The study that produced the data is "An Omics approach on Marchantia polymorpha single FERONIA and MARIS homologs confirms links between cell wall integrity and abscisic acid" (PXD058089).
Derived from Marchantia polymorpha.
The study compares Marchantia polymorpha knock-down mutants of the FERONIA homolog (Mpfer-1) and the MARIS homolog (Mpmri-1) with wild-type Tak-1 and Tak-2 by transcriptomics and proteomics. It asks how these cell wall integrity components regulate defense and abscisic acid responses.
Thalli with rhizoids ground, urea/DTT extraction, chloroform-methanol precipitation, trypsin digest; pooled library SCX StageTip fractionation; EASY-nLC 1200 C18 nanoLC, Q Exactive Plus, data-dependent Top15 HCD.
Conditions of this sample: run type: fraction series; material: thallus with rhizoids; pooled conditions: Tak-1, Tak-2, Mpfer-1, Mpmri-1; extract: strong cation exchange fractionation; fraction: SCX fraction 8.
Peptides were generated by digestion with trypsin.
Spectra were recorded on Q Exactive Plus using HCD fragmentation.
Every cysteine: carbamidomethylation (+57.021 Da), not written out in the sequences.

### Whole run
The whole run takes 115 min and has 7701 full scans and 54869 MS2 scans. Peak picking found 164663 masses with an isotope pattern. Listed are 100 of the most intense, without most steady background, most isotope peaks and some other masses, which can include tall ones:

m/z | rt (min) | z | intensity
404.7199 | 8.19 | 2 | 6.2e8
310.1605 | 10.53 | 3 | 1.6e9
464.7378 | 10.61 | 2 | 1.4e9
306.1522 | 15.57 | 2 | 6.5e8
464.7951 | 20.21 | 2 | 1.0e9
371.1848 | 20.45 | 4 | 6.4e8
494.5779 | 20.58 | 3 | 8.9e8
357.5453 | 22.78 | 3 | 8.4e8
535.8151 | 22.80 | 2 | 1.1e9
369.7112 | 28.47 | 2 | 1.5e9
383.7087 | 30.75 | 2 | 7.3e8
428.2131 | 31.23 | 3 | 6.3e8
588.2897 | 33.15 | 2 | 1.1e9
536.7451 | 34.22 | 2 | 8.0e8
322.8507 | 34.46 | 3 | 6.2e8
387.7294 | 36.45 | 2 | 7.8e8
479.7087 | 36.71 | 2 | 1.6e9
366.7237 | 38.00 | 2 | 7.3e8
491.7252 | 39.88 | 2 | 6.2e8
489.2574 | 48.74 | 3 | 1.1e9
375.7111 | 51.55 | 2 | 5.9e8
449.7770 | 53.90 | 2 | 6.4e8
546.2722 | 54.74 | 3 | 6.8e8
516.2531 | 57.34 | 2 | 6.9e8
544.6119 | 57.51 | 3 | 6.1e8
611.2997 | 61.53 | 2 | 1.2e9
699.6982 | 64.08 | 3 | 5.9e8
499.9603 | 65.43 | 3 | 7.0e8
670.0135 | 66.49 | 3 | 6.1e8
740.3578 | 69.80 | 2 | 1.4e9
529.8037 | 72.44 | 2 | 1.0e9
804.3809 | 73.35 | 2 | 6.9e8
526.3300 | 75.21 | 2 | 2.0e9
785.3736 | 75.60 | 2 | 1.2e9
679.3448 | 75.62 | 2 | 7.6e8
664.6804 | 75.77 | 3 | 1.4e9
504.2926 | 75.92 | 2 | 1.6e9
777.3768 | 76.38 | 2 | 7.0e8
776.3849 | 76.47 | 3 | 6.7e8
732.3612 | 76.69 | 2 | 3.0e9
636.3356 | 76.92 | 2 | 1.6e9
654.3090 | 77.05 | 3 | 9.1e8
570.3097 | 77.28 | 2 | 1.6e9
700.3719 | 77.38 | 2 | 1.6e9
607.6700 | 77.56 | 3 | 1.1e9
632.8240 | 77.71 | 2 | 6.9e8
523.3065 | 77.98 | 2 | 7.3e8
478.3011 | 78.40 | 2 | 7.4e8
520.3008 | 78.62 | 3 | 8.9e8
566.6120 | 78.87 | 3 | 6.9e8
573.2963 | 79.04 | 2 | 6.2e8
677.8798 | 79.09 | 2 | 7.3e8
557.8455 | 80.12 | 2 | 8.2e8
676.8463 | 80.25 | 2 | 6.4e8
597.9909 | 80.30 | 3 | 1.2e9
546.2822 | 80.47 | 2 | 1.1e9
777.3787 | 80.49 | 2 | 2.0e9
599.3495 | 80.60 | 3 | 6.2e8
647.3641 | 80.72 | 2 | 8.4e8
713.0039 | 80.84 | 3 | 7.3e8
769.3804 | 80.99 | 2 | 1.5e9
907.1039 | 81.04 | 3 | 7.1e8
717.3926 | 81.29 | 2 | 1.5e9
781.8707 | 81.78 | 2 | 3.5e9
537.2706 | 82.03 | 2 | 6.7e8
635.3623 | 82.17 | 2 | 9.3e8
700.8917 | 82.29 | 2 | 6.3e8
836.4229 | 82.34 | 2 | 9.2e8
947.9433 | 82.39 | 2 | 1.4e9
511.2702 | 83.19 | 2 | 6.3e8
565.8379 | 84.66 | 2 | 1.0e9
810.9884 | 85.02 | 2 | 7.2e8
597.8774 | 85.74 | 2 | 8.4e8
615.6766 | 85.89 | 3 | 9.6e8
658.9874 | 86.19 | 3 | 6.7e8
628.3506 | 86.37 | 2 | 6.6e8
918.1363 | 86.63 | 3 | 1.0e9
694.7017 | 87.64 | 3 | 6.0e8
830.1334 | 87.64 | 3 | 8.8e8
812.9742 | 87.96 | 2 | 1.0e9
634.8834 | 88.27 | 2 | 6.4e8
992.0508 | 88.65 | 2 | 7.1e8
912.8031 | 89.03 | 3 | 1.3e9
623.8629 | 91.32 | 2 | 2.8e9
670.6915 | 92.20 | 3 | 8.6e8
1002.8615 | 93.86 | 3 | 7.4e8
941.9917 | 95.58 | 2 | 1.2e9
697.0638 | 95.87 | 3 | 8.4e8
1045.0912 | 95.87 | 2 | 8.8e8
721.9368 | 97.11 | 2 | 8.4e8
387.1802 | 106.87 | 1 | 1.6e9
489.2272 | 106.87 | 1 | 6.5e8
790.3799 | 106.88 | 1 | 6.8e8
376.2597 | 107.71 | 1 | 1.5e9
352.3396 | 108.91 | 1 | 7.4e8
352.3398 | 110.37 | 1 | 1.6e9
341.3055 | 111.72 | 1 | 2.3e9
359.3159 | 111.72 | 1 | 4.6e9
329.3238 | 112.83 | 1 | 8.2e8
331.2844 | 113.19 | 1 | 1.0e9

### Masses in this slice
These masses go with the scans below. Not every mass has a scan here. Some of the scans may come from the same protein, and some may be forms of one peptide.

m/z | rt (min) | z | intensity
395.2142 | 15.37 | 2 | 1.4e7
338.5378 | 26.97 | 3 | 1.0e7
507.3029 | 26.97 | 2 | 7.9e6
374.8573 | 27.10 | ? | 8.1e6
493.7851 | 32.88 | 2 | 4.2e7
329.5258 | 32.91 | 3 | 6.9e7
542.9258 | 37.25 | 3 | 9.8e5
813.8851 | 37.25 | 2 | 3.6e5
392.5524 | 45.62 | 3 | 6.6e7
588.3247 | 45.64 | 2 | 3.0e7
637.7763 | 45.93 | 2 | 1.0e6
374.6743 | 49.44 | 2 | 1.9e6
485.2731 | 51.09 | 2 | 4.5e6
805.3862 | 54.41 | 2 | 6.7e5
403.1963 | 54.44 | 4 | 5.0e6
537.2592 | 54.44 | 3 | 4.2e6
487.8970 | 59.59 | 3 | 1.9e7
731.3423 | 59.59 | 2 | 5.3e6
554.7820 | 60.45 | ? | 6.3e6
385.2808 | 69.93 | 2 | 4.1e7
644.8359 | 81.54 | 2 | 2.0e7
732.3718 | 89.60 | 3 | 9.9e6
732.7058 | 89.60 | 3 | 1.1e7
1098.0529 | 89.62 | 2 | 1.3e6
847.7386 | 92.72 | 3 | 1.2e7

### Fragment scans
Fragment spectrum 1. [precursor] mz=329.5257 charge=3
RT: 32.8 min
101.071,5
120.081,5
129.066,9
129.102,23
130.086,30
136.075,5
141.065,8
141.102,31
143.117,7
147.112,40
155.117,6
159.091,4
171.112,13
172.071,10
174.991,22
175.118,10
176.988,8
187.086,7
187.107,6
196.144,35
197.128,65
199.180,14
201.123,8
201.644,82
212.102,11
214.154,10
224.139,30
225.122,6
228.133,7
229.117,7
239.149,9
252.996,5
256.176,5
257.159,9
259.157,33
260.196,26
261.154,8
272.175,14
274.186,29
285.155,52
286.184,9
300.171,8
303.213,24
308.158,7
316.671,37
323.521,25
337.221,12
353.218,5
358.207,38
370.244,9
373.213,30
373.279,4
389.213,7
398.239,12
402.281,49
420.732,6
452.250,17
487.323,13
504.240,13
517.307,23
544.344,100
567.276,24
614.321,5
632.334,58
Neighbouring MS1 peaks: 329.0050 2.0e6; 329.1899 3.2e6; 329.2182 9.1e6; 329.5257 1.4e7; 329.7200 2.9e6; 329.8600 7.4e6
Hits:
* QLIDDVRK [0.99]
Protein: 6-phosphogluconate dehydrogenase, decarboxylating (Mp_5g10660, A0AAF6BH09)
Assigned peaks: 147.11 [y1 +K]; 303.21 [y2 +R]; 402.28 [y3 +V]; 201.64 [y3++]; 517.31 [y4 +D]; 259.16 [y4++]; 632.33 [y5 +D]; 316.67 [y5++]; 373.21 [y6++ +I]; 420.73 [b7++]; 129.10 [y1-H2O]; 130.09 [y1-NH3]; 286.18 [y2-NH3]; 614.32 [y5-H2O]; 308.16 [y5-NH3++]; 224.14 [b2-H2O]; 225.12 [b2-NH3]; 337.22 [b3-H2O]; 452.25 [b4-H2O]; 567.28 [b5-H2O]; 101.07 [a1]; 214.15 [a2]; 323.52 [parent-H2O+++]; 201.12 [ID-CO internal]; 229.12 [ID internal]; 256.18 [VR internal]

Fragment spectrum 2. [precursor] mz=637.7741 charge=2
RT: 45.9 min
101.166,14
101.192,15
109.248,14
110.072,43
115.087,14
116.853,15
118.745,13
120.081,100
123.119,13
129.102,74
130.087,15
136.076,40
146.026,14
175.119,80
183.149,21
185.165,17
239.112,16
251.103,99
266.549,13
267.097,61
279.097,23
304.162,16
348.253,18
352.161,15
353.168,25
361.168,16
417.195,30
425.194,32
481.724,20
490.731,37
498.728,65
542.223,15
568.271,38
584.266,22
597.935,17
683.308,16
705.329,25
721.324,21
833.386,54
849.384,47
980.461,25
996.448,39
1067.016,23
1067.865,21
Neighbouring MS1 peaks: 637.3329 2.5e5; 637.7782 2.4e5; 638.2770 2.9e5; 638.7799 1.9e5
Hits:
* DYFGAH[Oxidation]TYER [0.70]
* none of these [0.30]
Protein: 6-phosphogluconate dehydrogenase, decarboxylating (Mp_5g10660, A0AAF6BH09), if the peptide is right
Assigned peaks: 175.12 [y1 +R]; 304.16 [y2 +E]; 568.27 [y4 +TY]; 721.32 [y5 +H[Oxidation]]; 361.17 [y5++]; 849.38 [y7 +GA]; 425.19 [y7++]; 996.45 [y8 +F]; 498.73 [y8++]; 279.10 [b2 +DY]; 352.16 [y5-H2O++]; 251.10 [a2]; 110.07 [H immonium]; 120.08 [F immonium]; 136.08 [Y immonium]

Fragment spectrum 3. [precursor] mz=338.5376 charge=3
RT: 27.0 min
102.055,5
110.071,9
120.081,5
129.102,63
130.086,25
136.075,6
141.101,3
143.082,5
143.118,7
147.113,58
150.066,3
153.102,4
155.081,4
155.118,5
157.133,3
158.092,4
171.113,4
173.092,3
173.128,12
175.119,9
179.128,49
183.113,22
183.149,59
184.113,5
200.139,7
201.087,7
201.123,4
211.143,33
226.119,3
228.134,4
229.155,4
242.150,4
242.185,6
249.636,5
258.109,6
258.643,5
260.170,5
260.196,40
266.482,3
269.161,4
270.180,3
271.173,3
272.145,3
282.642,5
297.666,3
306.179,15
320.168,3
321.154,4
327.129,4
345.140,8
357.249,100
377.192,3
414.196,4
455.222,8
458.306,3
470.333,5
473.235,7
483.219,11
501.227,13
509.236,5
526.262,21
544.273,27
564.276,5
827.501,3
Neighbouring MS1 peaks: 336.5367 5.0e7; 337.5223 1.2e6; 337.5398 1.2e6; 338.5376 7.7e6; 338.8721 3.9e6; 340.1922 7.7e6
Hits:
* AKAEGSLPLK [0.99]
Protein: 6-phosphogluconate dehydrogenase, decarboxylating (Mp_5g10660, A0AAF6BH09)
Assigned peaks: 147.11 [y1 +K]; 260.20 [y2 +L]; 357.25 [y3 +P]; 179.13 [y3++]; 470.33 [y4 +L]; 200.14 [b2 +AK]; 271.17 [b3 +A]; 544.27 [b6 +EGS]; 129.10 [y1-H2O]; 130.09 [y1-NH3]; 242.19 [y2-H2O]; 270.18 [y5-H2O++]; 183.11 [b2-NH3]; 526.26 [b6-H2O]; 173.09 [AE-CO internal]; 173.13 [SL-CO internal]; 183.15 [LP-CO internal]; 201.09 [AE internal]; 201.12 [SL internal]; 211.14 [LP internal]; 258.11 [AEG internal]; 345.14 [AEGS internal]; 102.06 [E immonium]

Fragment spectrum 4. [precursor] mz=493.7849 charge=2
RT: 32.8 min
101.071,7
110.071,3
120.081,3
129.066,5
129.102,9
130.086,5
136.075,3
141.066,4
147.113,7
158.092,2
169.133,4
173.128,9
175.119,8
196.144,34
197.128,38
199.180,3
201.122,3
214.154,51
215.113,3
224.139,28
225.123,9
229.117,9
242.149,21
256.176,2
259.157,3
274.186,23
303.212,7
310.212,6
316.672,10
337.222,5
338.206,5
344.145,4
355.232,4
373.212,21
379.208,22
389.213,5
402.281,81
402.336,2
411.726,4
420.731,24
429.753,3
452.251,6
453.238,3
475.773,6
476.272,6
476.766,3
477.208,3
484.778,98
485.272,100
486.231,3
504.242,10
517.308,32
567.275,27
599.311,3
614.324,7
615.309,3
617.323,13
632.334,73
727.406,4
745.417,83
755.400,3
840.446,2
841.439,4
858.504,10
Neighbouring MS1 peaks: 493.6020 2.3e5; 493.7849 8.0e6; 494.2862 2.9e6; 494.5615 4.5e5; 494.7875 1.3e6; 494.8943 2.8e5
The same neutral mass as scan 1, in a different charge state and at about the same time. The peaks in common include scan 1's y1, y2, y3, y4, y4++, y5, y5++ and y6++.
Hits:
* QLIDDVRK [0.99]
Protein: 6-phosphogluconate dehydrogenase, decarboxylating (Mp_5g10660, A0AAF6BH09)
Assigned peaks: 147.11 [y1 +K]; 303.21 [y2 +R]; 402.28 [y3 +V]; 517.31 [y4 +D]; 259.16 [y4++]; 632.33 [y5 +D]; 316.67 [y5++]; 745.42 [y6 +I]; 373.21 [y6++]; 858.50 [y7 +L]; 429.75 [y7++]; 242.15 [b2 +QL]; 355.23 [b3 +I]; 420.73 [b7++]; 129.10 [y1-H2O]; 130.09 [y1-NH3]; 614.32 [y5-H2O]; 615.31 [y5-NH3]; 727.41 [y6-H2O]; 224.14 [b2-H2O]; 225.12 [b2-NH3]; 337.22 [b3-H2O]; 338.21 [b3-NH3]; 452.25 [b4-H2O]; 453.24 [b4-NH3]; 567.28 [b5-H2O]; 411.73 [b7-H2O++]; 101.07 [a1]; 214.15 [a2]; 484.78 [parent-H2O++]; 485.27 [parent-NH3++]; 201.12 [ID-CO internal]; 229.12 [ID internal]; 256.18 [VR internal]; 344.15 [IDD internal]; 486.23 [DDVR internal]

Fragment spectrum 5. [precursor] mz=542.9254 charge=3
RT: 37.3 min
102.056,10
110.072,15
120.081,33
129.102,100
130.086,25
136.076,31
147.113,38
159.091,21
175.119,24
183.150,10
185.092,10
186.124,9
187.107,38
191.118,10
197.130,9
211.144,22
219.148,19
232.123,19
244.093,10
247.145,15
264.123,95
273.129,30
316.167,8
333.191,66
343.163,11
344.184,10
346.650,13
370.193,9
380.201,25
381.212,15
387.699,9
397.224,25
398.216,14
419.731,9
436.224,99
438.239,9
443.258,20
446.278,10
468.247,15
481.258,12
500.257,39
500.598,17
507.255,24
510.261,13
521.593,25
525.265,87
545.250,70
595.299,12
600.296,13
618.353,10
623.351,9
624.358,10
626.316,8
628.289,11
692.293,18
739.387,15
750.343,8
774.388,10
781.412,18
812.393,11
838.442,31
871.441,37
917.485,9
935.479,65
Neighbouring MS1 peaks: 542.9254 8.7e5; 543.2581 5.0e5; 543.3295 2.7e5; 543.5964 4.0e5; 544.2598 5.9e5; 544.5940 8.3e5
Hits:
* RGPSM[Oxidation]M[Oxidation]PGGTLEAYK [0.99]
Protein: 6-phosphogluconate dehydrogenase, decarboxylating (Mp_5g10660, A0AAF6BH09)
Assigned peaks: 147.11 [y1 +K]; 381.21 [y3 +AY]; 510.26 [y4 +E]; 623.35 [y5 +L]; 781.41 [y7 +GT]; 838.44 [y8 +G]; 935.48 [y9 +P]; 468.25 [y9++]; 398.22 [b4]; 545.25 [b5 +M[Oxidation]]; 273.13 [b5++]; 692.29 [b6 +M[Oxidation]]; 346.65 [b6++]; 129.10 [y1-H2O]; 130.09 [y1-NH3]; 917.49 [y9-H2O]; 380.20 [b4-H2O]; 264.12 [b5-H2O++]; 628.29 [b6-CH4SO]; 521.59 [parent-CH4SO+++]; 344.18 [TLE internal]; 102.06 [E immonium]; 136.08 [Y immonium]

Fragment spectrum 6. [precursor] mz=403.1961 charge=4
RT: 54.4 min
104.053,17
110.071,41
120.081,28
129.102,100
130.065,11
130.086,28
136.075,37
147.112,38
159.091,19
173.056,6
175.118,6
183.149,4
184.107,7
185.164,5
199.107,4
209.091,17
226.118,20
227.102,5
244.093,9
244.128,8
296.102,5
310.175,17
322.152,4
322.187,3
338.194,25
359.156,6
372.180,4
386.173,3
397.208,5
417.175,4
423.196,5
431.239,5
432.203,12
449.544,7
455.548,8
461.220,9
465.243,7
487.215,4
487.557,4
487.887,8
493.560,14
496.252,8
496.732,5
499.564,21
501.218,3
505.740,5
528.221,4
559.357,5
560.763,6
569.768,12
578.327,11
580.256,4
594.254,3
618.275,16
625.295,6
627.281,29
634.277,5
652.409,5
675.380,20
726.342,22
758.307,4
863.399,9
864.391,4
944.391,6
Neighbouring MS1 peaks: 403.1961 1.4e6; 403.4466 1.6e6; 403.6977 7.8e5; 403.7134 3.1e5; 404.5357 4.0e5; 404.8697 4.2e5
Hits:
* IDKDGAFHTEWYK [0.99]
Protein: 6-phosphogluconate dehydrogenase, decarboxylating (Mp_5g10660, A0AAF6BH09)
Assigned peaks: 147.11 [y1 +K]; 310.18 [y2 +Y]; 496.25 [y3 +W]; 625.30 [y4 +E]; 726.34 [y5 +T]; 863.40 [y6 +H]; 432.20 [y6++]; 505.74 [y7++ +F]; 569.77 [y9++ +GA]; 627.28 [y10++ +D]; 461.22 [y11+++ +K]; 499.56 [y12+++ +D]; 372.18 [b10+++]; 129.10 [y1-H2O]; 130.09 [y1-NH3]; 423.20 [y6-H2O++]; 496.73 [y7-H2O++]; 560.76 [y9-H2O++]; 618.28 [y10-H2O++]; 173.06 [DG internal]; 244.09 [DGA internal]; 244.13 [DK internal]; 359.16 [DKD internal]; 417.18 [TEW internal]; 110.07 [H immonium]; 120.08 [F immonium]; 136.08 [Y immonium]; 159.09 [W immonium]

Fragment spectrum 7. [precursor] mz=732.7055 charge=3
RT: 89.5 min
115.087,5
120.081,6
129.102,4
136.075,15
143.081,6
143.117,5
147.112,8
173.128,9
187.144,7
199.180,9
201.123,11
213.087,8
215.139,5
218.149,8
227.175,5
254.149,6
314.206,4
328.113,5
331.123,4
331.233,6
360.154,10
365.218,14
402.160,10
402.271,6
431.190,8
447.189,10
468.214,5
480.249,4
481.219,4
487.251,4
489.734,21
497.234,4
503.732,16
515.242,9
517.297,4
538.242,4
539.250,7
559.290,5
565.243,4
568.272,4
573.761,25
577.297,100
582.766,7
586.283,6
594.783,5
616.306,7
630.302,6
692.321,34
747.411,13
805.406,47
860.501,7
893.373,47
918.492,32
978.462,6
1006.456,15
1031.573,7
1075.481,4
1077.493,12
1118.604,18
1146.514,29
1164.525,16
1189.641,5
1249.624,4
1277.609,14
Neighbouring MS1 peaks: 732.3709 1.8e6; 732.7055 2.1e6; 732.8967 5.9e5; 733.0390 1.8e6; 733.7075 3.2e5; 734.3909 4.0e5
Hits:
* AAYDRDSNIASLLLDPDFAK isolated at M+1 [0.99]
Protein: 6-phosphogluconate dehydrogenase, decarboxylating (Mp_5g10660, A0AAF6BH09)
Assigned peaks: 147.11 [y1 +K]; 218.15 [y2 +A]; 365.22 [y3 +F]; 480.25 [y4 +D]; 577.30 [y5 +P]; 692.32 [y6 +D]; 805.41 [y7 +L]; 918.49 [y8 +L]; 1031.57 [y9 +L]; 1118.60 [y10 +S]; 1189.64 [y11 +A]; 143.08 [b2 +AA]; 893.37 [b8]; 447.19 [b8++]; 1006.46 [b9 +I]; 503.73 [b9++]; 1077.49 [b10 +A]; 539.25 [b10++]; 1164.53 [b11 +S]; 582.77 [b11++]; 1277.61 [b12 +L]; 129.10 [y1-H2O]; 201.12 [y2-NH3]; 559.29 [y5-H2O]; 1146.51 [b11-H2O]; 573.76 [b11-H2O++]; 630.30 [b12-H2O++]; 115.09 [a2]; 978.46 [a9]; 199.18 [LL-CO internal]; 213.09 [DP internal]; 227.18 [LL internal]; 314.21 [SLL internal]; 328.11 [DPD internal]; 360.15 [PDF internal]; 431.19 [PDFA internal]; 120.08 [F immonium]; 136.08 [Y immonium]

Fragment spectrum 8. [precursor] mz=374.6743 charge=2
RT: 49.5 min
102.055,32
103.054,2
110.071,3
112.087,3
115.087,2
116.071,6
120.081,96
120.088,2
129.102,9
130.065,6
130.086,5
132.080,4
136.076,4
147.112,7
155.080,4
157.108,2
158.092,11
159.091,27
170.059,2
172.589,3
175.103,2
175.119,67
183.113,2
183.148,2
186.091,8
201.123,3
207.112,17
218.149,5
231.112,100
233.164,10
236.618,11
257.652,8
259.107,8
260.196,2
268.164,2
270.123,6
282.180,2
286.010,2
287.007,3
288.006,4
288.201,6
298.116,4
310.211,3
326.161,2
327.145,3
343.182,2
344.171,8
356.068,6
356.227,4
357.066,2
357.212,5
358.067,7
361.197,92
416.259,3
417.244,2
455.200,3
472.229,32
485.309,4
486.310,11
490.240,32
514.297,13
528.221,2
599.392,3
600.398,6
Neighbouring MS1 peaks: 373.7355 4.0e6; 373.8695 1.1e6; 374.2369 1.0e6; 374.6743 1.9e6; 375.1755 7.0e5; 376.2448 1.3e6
Hits: not identified

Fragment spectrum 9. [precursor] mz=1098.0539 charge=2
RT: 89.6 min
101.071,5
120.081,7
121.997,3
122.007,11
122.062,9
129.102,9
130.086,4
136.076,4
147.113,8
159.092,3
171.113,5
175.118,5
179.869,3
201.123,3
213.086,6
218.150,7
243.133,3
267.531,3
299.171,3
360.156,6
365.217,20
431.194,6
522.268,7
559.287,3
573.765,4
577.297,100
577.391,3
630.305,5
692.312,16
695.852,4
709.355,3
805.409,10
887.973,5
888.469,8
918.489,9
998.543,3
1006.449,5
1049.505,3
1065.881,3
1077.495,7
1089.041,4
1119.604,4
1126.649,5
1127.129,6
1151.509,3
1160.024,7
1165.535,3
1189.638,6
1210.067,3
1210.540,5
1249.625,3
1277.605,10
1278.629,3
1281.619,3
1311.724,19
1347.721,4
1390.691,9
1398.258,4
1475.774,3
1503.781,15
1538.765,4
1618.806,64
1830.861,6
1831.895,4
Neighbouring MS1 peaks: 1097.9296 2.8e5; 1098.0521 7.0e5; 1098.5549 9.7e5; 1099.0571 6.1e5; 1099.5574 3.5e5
Hits:
* AAYDRDSNIASLLLDPDFAK [0.95]
Protein: 6-phosphogluconate dehydrogenase, decarboxylating (Mp_5g10660, A0AAF6BH09)
Assigned peaks: 147.11 [y1 +K]; 218.15 [y2 +A]; 365.22 [y3 +F]; 577.30 [y5 +PD]; 805.41 [y7 +LD]; 918.49 [y8 +L]; 1189.64 [y11 +ASL]; 887.97 [y16++]; 1006.45 [b9]; 1077.50 [b10 +A]; 1277.61 [b12 +SL]; 1390.69 [b13 +L]; 695.85 [b13++]; 1503.78 [b14 +L]; 1618.81 [b15 +D]; 1830.86 [b17 +PD]; 129.10 [y1-H2O]; 130.09 [y1-NH3]; 201.12 [y2-NH3]; 559.29 [y5-H2O]; 573.77 [b11-H2O++]; 630.31 [b12-H2O++]; 1049.51 [a10]; 1475.77 [a14]; 1089.04 [parent-H2O++]; 213.09 [DP internal]; 299.17 [NIA internal]; 360.16 [PDF internal]; 431.19 [PDFA internal]; 120.08 [F immonium]; 136.08 [Y immonium]; 888.47 [y16++ 13C]

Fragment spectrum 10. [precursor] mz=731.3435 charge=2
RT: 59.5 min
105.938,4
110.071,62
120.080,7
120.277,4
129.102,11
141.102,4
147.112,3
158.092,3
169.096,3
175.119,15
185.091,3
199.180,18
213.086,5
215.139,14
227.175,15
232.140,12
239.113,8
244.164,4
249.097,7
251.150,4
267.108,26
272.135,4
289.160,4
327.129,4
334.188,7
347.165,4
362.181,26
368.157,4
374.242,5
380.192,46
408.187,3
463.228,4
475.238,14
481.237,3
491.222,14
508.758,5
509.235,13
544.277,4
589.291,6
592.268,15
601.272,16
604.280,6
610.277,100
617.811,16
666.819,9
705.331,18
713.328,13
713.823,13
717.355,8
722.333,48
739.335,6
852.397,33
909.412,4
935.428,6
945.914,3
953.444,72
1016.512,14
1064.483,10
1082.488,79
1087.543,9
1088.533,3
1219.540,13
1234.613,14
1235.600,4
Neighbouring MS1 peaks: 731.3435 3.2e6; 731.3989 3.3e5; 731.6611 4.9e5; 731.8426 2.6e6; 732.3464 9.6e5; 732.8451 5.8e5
Hits:
* ELHETFTEWNR [0.99]
Protein: 6-phosphogluconate dehydrogenase, decarboxylating (Mp_5g10660, A0AAF6BH09)
Assigned peaks: 175.12 [y1 +R]; 289.16 [y2 +N]; 475.24 [y3 +W]; 604.28 [y4 +E]; 705.33 [y5 +T]; 852.40 [y6 +F]; 953.44 [y7 +T]; 1082.49 [y8 +E]; 1219.54 [y9 +H]; 666.82 [y10++ +L]; 380.19 [b3 +ELH]; 509.24 [b4 +E]; 610.28 [b5 +T]; 158.09 [y1-NH3]; 272.14 [y2-NH3]; 935.43 [y7-H2O]; 1064.48 [y8-H2O]; 601.27 [y9-H2O++]; 362.18 [b3-H2O]; 491.22 [b4-H2O]; 592.27 [b5-H2O]; 739.34 [b6-H2O]; 215.14 [a2]; 481.24 [a4]; 722.33 [parent-H2O++]; 239.11 [HE-CO internal]; 249.10 [HE-H2O internal]; 251.15 [LH internal]; 267.11 [HE internal]; 368.16 [HET internal]; 110.07 [H immonium]; 120.08 [F immonium]

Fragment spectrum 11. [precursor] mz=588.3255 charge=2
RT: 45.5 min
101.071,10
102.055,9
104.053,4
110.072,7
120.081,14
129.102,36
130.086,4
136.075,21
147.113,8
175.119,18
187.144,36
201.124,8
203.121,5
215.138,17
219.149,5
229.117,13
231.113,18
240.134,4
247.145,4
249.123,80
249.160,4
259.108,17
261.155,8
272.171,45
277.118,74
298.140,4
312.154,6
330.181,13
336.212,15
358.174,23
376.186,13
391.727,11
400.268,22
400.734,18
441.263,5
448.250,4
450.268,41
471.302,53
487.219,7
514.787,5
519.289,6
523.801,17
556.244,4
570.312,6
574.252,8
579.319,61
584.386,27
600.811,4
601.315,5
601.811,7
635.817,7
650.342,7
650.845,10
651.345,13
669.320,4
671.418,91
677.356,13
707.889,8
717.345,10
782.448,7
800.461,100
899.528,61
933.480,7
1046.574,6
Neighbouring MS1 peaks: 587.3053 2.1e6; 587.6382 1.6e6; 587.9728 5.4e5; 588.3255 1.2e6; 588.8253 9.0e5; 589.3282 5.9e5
Hits:
* EFVESIAKPR [0.99]
Protein: 6-phosphogluconate dehydrogenase, decarboxylating (Mp_5g10660, A0AAF6BH09)
Assigned peaks: 175.12 [y1 +R]; 272.17 [y2 +P]; 400.27 [y3 +K]; 471.30 [y4 +A]; 584.39 [y5 +I]; 671.42 [y6 +S]; 336.21 [y6++]; 800.46 [y7 +E]; 400.73 [y7++]; 899.53 [y8 +V]; 450.27 [y8++]; 523.80 [y9++ +F]; 277.12 [b2 +EF]; 376.19 [b3 +V]; 782.45 [y7-H2O]; 391.73 [y7-H2O++]; 441.26 [y8-H2O++]; 259.11 [b2-H2O]; 358.17 [b3-H2O]; 487.22 [b4-H2O]; 574.25 [b5-H2O]; 102.06 [a1]; 249.12 [a2]; 579.32 [parent-H2O++]; 201.12 [SI internal]; 219.15 [FV-CO internal]; 229.12 [VE internal]; 247.15 [FV internal]; 120.08 [F immonium]

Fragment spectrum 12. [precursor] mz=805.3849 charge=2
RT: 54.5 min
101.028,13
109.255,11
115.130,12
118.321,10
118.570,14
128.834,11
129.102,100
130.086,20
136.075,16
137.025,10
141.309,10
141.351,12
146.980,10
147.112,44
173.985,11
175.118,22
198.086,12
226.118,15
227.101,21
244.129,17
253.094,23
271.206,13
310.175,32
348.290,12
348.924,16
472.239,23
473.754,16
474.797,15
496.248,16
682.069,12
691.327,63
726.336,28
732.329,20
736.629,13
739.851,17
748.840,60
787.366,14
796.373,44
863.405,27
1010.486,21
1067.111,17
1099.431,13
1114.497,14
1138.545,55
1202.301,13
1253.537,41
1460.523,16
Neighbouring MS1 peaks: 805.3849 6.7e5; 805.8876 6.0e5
The same neutral mass as scan 6, at another charge and at about the same time. Shared peaks include that scan's y1, y2, y3, y5 and y6.
Hits:
* IDKDGAFHTEWYK [0.99]
Protein: 6-phosphogluconate dehydrogenase, decarboxylating (Mp_5g10660, A0AAF6BH09)
Assigned peaks: 147.11 [y1 +K]; 310.18 [y2 +Y]; 496.25 [y3 +W]; 726.34 [y5 +TE]; 863.41 [y6 +H]; 1010.49 [y7 +F]; 1138.55 [y9 +GA]; 1253.54 [y10 +D]; 691.33 [y11++ +K]; 748.84 [y12++ +D]; 472.24 [b4]; 1114.50 [b10]; 732.33 [b12++ +WY]; 129.10 [y1-H2O]; 130.09 [y1-NH3]; 739.85 [y12-H2O++]; 796.37 [parent-H2O++]; 244.13 [DK internal]; 136.08 [Y immonium]

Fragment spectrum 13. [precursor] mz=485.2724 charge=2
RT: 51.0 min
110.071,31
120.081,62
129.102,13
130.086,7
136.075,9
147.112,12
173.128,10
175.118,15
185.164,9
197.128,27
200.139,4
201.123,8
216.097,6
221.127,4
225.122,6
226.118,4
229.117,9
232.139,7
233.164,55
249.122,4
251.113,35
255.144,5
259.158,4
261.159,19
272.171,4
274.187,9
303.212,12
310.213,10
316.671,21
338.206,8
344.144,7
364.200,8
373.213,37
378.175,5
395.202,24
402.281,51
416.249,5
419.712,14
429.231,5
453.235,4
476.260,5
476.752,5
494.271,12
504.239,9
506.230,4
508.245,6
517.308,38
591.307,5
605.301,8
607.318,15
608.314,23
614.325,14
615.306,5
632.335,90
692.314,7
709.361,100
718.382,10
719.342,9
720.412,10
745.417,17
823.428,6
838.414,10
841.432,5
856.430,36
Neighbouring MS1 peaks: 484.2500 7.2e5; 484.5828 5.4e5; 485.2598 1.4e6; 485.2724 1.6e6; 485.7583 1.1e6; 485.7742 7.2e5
Against scan 4, this peptide measures about 17.02 Da lighter. Shared peaks include that scan's y2, y3, y4, y4++, y5, y5++, y6 and y6++. Moved by the same mass: that scan's b2 to 225.12, b3 to 338.21.
Hits:
* [Gln->pyro-Glu]-QLIDDVRK [0.99]
Protein: 6-phosphogluconate dehydrogenase, decarboxylating (Mp_5g10660, A0AAF6BH09)
Assigned peaks: 147.11 [y1 +K]; 303.21 [y2 +R]; 402.28 [y3 +V]; 517.31 [y4 +D]; 259.16 [y4++]; 632.34 [y5 +D]; 316.67 [y5++]; 745.42 [y6 +I]; 373.21 [y6++]; 225.12 [b2 +[Gln->pyro-Glu]-QL]; 338.21 [b3 +I]; 453.24 [b4 +D]; 823.43 [b7 +DVR]; 129.10 [y1-H2O]; 130.09 [y1-NH3]; 614.33 [y5-H2O]; 615.31 [y5-NH3]; 197.13 [a2]; 310.21 [a3]; 476.26 [parent-H2O++]; 476.75 [parent-NH3++]; 344.14 [IDD internal]

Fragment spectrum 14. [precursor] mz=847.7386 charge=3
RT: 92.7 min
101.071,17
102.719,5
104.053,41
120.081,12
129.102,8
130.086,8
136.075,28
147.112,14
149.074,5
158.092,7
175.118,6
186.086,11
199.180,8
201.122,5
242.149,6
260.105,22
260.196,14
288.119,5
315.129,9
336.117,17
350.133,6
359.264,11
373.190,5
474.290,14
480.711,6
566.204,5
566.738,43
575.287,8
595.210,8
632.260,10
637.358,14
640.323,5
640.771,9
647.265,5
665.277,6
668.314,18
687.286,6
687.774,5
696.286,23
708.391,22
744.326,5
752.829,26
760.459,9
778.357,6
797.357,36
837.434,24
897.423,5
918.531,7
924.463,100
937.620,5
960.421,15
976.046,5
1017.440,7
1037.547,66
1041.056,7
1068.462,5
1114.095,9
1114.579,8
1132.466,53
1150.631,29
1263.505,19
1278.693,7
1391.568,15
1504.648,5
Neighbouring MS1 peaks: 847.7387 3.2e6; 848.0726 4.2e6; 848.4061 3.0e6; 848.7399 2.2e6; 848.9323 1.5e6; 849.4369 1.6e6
Hits:
* M[Oxidation]VHNGIEYGDMQLISEAYDVLK [0.99]
Protein: 6-phosphogluconate dehydrogenase, decarboxylating (Mp_5g10660, A0AAF6BH09)
Assigned peaks: 147.11 [y1 +K]; 260.20 [y2 +L]; 359.26 [y3 +V]; 474.29 [y4 +D]; 637.36 [y5 +Y]; 708.39 [y6 +A]; 837.43 [y7 +E]; 924.46 [y8 +S]; 1037.55 [y9 +I]; 1150.63 [y10 +L]; 1278.69 [y11 +Q]; 668.31 [b6]; 797.36 [b7 +E]; 960.42 [b8 +Y]; 480.71 [b8++]; 1017.44 [b9 +G]; 1132.47 [b10 +D]; 566.74 [b10++]; 1263.51 [b11 +M]; 632.26 [b11++]; 1391.57 [b12 +Q]; 696.29 [b12++]; 1504.65 [b13 +L]; 752.83 [b13++]; 129.10 [y1-H2O]; 130.09 [y1-NH3]; 687.29 [b12-H2O++]; 687.77 [b12-NH3++]; 640.32 [a6]; 201.12 [IS internal]; 242.15 [QL internal]; 260.11 [MQ internal]; 288.12 [SEA internal]; 336.12 [YGD internal]; 350.13 [EYG internal]; 373.19 [MQL internal]; 101.07 [Q immonium]; 104.05 [M immonium]; 136.08 [Y immonium]

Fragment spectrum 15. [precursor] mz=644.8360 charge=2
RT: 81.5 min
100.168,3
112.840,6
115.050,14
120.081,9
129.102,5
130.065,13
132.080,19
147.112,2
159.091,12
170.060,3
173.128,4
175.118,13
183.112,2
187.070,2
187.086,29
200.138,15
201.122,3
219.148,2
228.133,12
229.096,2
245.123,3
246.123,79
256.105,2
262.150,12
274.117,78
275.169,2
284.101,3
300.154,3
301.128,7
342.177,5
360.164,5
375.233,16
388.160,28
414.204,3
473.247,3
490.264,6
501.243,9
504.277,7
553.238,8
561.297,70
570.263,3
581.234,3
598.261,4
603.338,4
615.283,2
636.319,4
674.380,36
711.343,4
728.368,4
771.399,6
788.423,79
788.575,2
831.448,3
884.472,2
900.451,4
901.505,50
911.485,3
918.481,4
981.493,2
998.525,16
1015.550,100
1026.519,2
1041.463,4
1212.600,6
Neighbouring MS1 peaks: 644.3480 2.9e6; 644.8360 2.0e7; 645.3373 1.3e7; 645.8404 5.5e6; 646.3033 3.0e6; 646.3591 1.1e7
Hits:
* SWNLNLGEISR [0.99]
Protein: 6-phosphogluconate dehydrogenase, decarboxylating (Mp_5g10660, A0AAF6BH09)
Assigned peaks: 175.12 [y1 +R]; 262.15 [y2 +S]; 375.23 [y3 +I]; 504.28 [y4 +E]; 561.30 [y5 +G]; 674.38 [y6 +L]; 788.42 [y7 +N]; 901.51 [y8 +L]; 1015.55 [y9 +N]; 274.12 [b2 +SW]; 388.16 [b3 +N]; 501.24 [b4 +L]; 615.28 [b5 +N]; 728.37 [b6 +L]; 245.12 [y2-NH3]; 771.40 [y7-NH3]; 884.47 [y8-NH3]; 998.53 [y9-NH3]; 256.11 [b2-H2O]; 598.26 [b5-NH3]; 711.34 [b6-NH3]; 246.12 [a2]; 360.16 [a3]; 473.25 [a4]; 636.32 [parent-NH3++]; 173.13 [IS-CO internal]; 183.11 [IS-H2O internal]; 187.07 [GE internal]; 200.14 [NL-CO internal]; 201.12 [IS internal]; 228.13 [NL internal]; 300.15 [LGE internal]; 301.13 [WN internal]; 342.18 [NLN internal]; 159.09 [W immonium]

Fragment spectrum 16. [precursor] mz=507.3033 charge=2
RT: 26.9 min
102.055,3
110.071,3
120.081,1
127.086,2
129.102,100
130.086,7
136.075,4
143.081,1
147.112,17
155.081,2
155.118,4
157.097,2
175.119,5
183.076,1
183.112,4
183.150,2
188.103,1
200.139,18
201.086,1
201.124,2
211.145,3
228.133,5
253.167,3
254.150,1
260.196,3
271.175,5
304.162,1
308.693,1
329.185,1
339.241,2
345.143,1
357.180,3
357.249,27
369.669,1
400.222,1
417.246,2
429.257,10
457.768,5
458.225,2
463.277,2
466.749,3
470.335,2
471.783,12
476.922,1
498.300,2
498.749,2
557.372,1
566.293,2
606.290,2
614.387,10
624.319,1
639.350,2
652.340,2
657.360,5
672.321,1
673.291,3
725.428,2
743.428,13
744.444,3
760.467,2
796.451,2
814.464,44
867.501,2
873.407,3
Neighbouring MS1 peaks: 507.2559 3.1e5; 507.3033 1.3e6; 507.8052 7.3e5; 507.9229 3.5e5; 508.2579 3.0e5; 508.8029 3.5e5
The same neutral mass as scan 3, at another charge and at about the same time. Recurring here: scan 3's b2, b3, y1, y2, y3 and y4.
Hits:
* AKAEGSLPLK [0.99]
Protein: 6-phosphogluconate dehydrogenase, decarboxylating (Mp_5g10660, A0AAF6BH09)
Assigned peaks: 147.11 [y1 +K]; 260.20 [y2 +L]; 357.25 [y3 +P]; 470.34 [y4 +L]; 557.37 [y5 +S]; 614.39 [y6 +G]; 743.43 [y7 +E]; 814.46 [y8 +A]; 471.78 [y9++ +K]; 200.14 [b2 +AK]; 271.18 [b3 +A]; 400.22 [b4 +E]; 657.36 [b7 +GSL]; 329.19 [b7++]; 867.50 [b9 +PL]; 129.10 [y1-H2O]; 130.09 [y1-NH3]; 339.24 [y3-H2O]; 796.45 [y8-H2O]; 463.28 [y9-NH3++]; 183.11 [b2-NH3]; 253.17 [b3-H2O]; 254.15 [b3-NH3]; 639.35 [b7-H2O]; 498.30 [parent-H2O++]; 183.08 [AE-H2O internal]; 183.15 [LP-CO internal]; 201.09 [AE internal]; 201.12 [SL internal]; 211.15 [LP internal]; 102.06 [E immonium]

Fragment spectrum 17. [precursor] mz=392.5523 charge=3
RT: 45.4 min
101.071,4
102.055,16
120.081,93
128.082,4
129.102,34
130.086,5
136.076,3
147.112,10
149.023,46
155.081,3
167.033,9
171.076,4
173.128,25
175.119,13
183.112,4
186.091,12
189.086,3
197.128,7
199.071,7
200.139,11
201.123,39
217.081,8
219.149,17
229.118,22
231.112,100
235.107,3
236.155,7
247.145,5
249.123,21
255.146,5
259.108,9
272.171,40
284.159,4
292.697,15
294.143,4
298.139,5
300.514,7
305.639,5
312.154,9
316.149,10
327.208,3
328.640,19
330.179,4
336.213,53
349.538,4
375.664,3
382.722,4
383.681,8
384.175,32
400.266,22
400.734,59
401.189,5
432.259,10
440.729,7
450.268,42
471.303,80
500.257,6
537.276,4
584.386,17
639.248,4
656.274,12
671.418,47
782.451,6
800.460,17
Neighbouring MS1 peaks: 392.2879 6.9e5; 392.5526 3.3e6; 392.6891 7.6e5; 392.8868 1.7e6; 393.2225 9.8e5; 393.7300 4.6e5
Same neutral mass as scan 11, in a different charge state and at about the same time. The peaks in common include scan 11's y3, y4, y5, y6, y6++, y7, y7++ and y8++.
Hits:
* EFVESIAKPR [0.99]
Protein: 6-phosphogluconate dehydrogenase, decarboxylating (Mp_5g10660, A0AAF6BH09)
Assigned peaks: 175.12 [y1 +R]; 272.17 [y2 +P]; 400.27 [y3 +K]; 471.30 [y4 +A]; 236.16 [y4++]; 584.39 [y5 +I]; 292.70 [y5++]; 671.42 [y6 +S]; 336.21 [y6++]; 800.46 [y7 +E]; 400.73 [y7++]; 450.27 [y8++ +V]; 300.51 [y8+++]; 349.54 [y9+++ +F]; 255.15 [y2-NH3]; 327.21 [y6-H2O++]; 782.45 [y7-H2O]; 259.11 [b2-H2O]; 102.06 [a1]; 249.12 [a2]; 173.13 [SI-CO internal]; 183.11 [SI-H2O internal]; 189.09 [ES-CO internal]; 199.07 [ES-H2O internal]; 200.14 [AK internal]; 201.12 [SI internal]; 217.08 [ES internal]; 219.15 [FV-CO internal]; 229.12 [VE internal]; 247.15 [FV internal]; 298.14 [VES-H2O internal]; 316.15 [VES internal]; 120.08 [F immonium]

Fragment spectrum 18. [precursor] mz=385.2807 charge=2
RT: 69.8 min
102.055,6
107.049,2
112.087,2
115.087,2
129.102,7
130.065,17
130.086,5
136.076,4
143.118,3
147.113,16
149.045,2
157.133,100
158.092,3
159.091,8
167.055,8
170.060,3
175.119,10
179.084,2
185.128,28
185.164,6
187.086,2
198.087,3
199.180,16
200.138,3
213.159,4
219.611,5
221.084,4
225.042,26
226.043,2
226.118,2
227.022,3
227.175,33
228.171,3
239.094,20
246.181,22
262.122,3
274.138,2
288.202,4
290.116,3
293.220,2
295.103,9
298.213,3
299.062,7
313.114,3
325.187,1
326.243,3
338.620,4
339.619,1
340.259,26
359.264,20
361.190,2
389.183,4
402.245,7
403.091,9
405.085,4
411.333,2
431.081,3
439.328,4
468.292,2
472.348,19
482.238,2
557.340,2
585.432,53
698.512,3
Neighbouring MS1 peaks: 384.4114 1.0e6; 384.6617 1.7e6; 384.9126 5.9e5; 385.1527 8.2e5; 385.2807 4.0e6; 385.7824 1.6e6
Hits:
* AIIILVK [0.95]
Protein: 6-phosphogluconate dehydrogenase, decarboxylating (Mp_5g10660, A0AAF6BH09)
Assigned peaks: 147.11 [y1 +K]; 246.18 [y2 +V]; 359.26 [y3 +L]; 472.35 [y4 +I]; 585.43 [y5 +I]; 293.22 [y5++]; 698.51 [y6 +I]; 185.13 [b2 +AI]; 298.21 [b3 +I]; 129.10 [y1-H2O]; 130.09 [y1-NH3]; 228.17 [y2-H2O]; 157.13 [a2]; 185.16 [LV-CO internal]; 199.18 [II-CO internal]; 213.16 [LV internal]; 227.18 [II internal]; 326.24 [ILV internal]; 340.26 [III internal]; 439.33 [IILV internal]

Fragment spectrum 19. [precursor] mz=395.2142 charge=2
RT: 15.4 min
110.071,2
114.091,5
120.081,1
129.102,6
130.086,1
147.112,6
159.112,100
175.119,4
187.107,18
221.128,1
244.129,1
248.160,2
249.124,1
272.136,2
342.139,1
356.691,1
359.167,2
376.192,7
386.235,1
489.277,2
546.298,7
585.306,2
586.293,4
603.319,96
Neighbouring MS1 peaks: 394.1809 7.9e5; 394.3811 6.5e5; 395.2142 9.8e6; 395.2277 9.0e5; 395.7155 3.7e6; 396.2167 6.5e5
Hits:
* SVGGLSNR [0.99]
Protein: 6-phosphogluconate dehydrogenase, decarboxylating (Mp_5g10660, A0AAF6BH09)
Assigned peaks: 175.12 [y1 +R]; 376.19 [y3 +SN]; 489.28 [y4 +L]; 546.30 [y5 +G]; 603.32 [y6 +G]; 187.11 [b2 +SV]; 244.13 [b3 +G]; 272.14 [y2-NH3]; 359.17 [y3-NH3]; 585.31 [y6-H2O]; 586.29 [y6-NH3]; 159.11 [a2]

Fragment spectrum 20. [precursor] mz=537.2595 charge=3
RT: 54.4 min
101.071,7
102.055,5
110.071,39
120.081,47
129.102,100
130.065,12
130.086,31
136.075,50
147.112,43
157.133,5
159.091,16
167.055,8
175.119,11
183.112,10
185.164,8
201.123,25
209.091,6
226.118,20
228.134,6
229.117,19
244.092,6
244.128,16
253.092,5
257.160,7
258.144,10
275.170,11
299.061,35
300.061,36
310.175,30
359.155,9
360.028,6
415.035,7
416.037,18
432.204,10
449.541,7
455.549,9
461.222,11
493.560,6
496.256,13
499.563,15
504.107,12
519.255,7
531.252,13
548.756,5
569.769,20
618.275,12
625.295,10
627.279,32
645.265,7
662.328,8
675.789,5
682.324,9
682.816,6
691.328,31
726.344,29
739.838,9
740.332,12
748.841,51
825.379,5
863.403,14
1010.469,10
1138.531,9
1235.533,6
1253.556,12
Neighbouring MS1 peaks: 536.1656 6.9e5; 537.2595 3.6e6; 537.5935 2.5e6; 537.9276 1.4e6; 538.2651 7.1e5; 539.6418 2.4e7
Same neutral mass as scan 6, in a different charge state and at about the same time. Recurring here: scan 6's y4, y5, y6, y6++, y9++, y10++, y11+++ and y12+++.
Hits:
* IDKDGAFHTEWYK [0.99]
Protein: 6-phosphogluconate dehydrogenase, decarboxylating (Mp_5g10660, A0AAF6BH09)
Assigned peaks: 147.11 [y1 +K]; 310.18 [y2 +Y]; 496.26 [y3 +W]; 625.30 [y4 +E]; 726.34 [y5 +T]; 863.40 [y6 +H]; 432.20 [y6++]; 1010.47 [y7 +F]; 1138.53 [y9 +GA]; 569.77 [y9++]; 1253.56 [y10 +D]; 627.28 [y10++]; 691.33 [y11++ +K]; 461.22 [y11+++]; 748.84 [y12++ +D]; 499.56 [y12+++]; 229.12 [b2 +ID]; 129.10 [y1-H2O]; 130.09 [y1-NH3]; 618.28 [y10-H2O++]; 682.32 [y11-H2O++]; 682.82 [y11-NH3++]; 739.84 [y12-H2O++]; 740.33 [y12-NH3++]; 548.76 [b10-H2O++]; 201.12 [a2]; 531.25 [parent-H2O+++]; 244.09 [DGA internal]; 244.13 [DK internal]; 359.16 [DKD internal]; 102.06 [E immonium]; 110.07 [H immonium]; 120.08 [F immonium]; 136.08 [Y immonium]; 159.09 [W immonium]

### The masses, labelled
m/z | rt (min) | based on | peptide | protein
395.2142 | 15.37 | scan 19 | SVGGLSNR | 6-phosphogluconate dehydrogenase, decarboxylating (A0AAF6BH09)
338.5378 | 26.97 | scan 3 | AKAEGSLPLK | 6-phosphogluconate dehydrogenase, decarboxylating (A0AAF6BH09)
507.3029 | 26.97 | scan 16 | AKAEGSLPLK | 6-phosphogluconate dehydrogenase, decarboxylating (A0AAF6BH09)
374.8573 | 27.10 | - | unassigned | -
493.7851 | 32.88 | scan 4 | QLIDDVRK | 6-phosphogluconate dehydrogenase, decarboxylating (A0AAF6BH09)
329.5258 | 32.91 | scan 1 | QLIDDVRK | 6-phosphogluconate dehydrogenase, decarboxylating (A0AAF6BH09)
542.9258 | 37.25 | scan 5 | RGPSM[Oxidation]M[Oxidation]PGGTLEAYK | 6-phosphogluconate dehydrogenase, decarboxylating (A0AAF6BH09)
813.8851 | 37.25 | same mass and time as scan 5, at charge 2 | RGPSM[Oxidation]M[Oxidation]PGGTLEAYK | 6-phosphogluconate dehydrogenase, decarboxylating (A0AAF6BH09)
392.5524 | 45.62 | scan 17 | EFVESIAKPR | 6-phosphogluconate dehydrogenase, decarboxylating (A0AAF6BH09)
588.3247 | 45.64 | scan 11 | EFVESIAKPR | 6-phosphogluconate dehydrogenase, decarboxylating (A0AAF6BH09)
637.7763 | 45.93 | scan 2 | DYFGAH[Oxidation]TYER (uncertain) | 6-phosphogluconate dehydrogenase, decarboxylating (A0AAF6BH09), if the peptide is right
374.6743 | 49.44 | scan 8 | unassigned | -
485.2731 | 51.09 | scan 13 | [Gln->pyro-Glu]-QLIDDVRK | 6-phosphogluconate dehydrogenase, decarboxylating (A0AAF6BH09)
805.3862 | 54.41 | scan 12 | IDKDGAFHTEWYK | 6-phosphogluconate dehydrogenase, decarboxylating (A0AAF6BH09)
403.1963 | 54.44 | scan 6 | IDKDGAFHTEWYK | 6-phosphogluconate dehydrogenase, decarboxylating (A0AAF6BH09)
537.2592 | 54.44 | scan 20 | IDKDGAFHTEWYK | 6-phosphogluconate dehydrogenase, decarboxylating (A0AAF6BH09)
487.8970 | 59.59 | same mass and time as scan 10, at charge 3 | ELHETFTEWNR | 6-phosphogluconate dehydrogenase, decarboxylating (A0AAF6BH09)
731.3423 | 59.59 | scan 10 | ELHETFTEWNR | 6-phosphogluconate dehydrogenase, decarboxylating (A0AAF6BH09)
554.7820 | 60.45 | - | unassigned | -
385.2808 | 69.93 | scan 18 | AIIILVK | 6-phosphogluconate dehydrogenase, decarboxylating (A0AAF6BH09)
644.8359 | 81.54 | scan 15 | SWNLNLGEISR | 6-phosphogluconate dehydrogenase, decarboxylating (A0AAF6BH09)
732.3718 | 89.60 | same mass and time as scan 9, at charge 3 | AAYDRDSNIASLLLDPDFAK | 6-phosphogluconate dehydrogenase, decarboxylating (A0AAF6BH09)
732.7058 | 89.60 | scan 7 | AAYDRDSNIASLLLDPDFAK isolated at M+1 | 6-phosphogluconate dehydrogenase, decarboxylating (A0AAF6BH09)
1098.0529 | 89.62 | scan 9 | AAYDRDSNIASLLLDPDFAK | 6-phosphogluconate dehydrogenase, decarboxylating (A0AAF6BH09)
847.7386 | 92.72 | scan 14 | M[Oxidation]VHNGIEYGDMQLISEAYDVLK | 6-phosphogluconate dehydrogenase, decarboxylating (A0AAF6BH09)

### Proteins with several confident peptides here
- Scans 1, 3, 4, 5, 6, 7, 9, 10, 11, 12, 13, 14, 15, 16, 17, 18, 19 and 20: 11 peptides of 6-phosphogluconate dehydrogenase, decarboxylating (Mp_5g10660, A0AAF6BH09). These scans cover residues 49-58, 65-81, 142-156, 189-229, 327-334, 359-369, 387-406 and 467-479 of its 490 residues. Scan 2 may belong here too.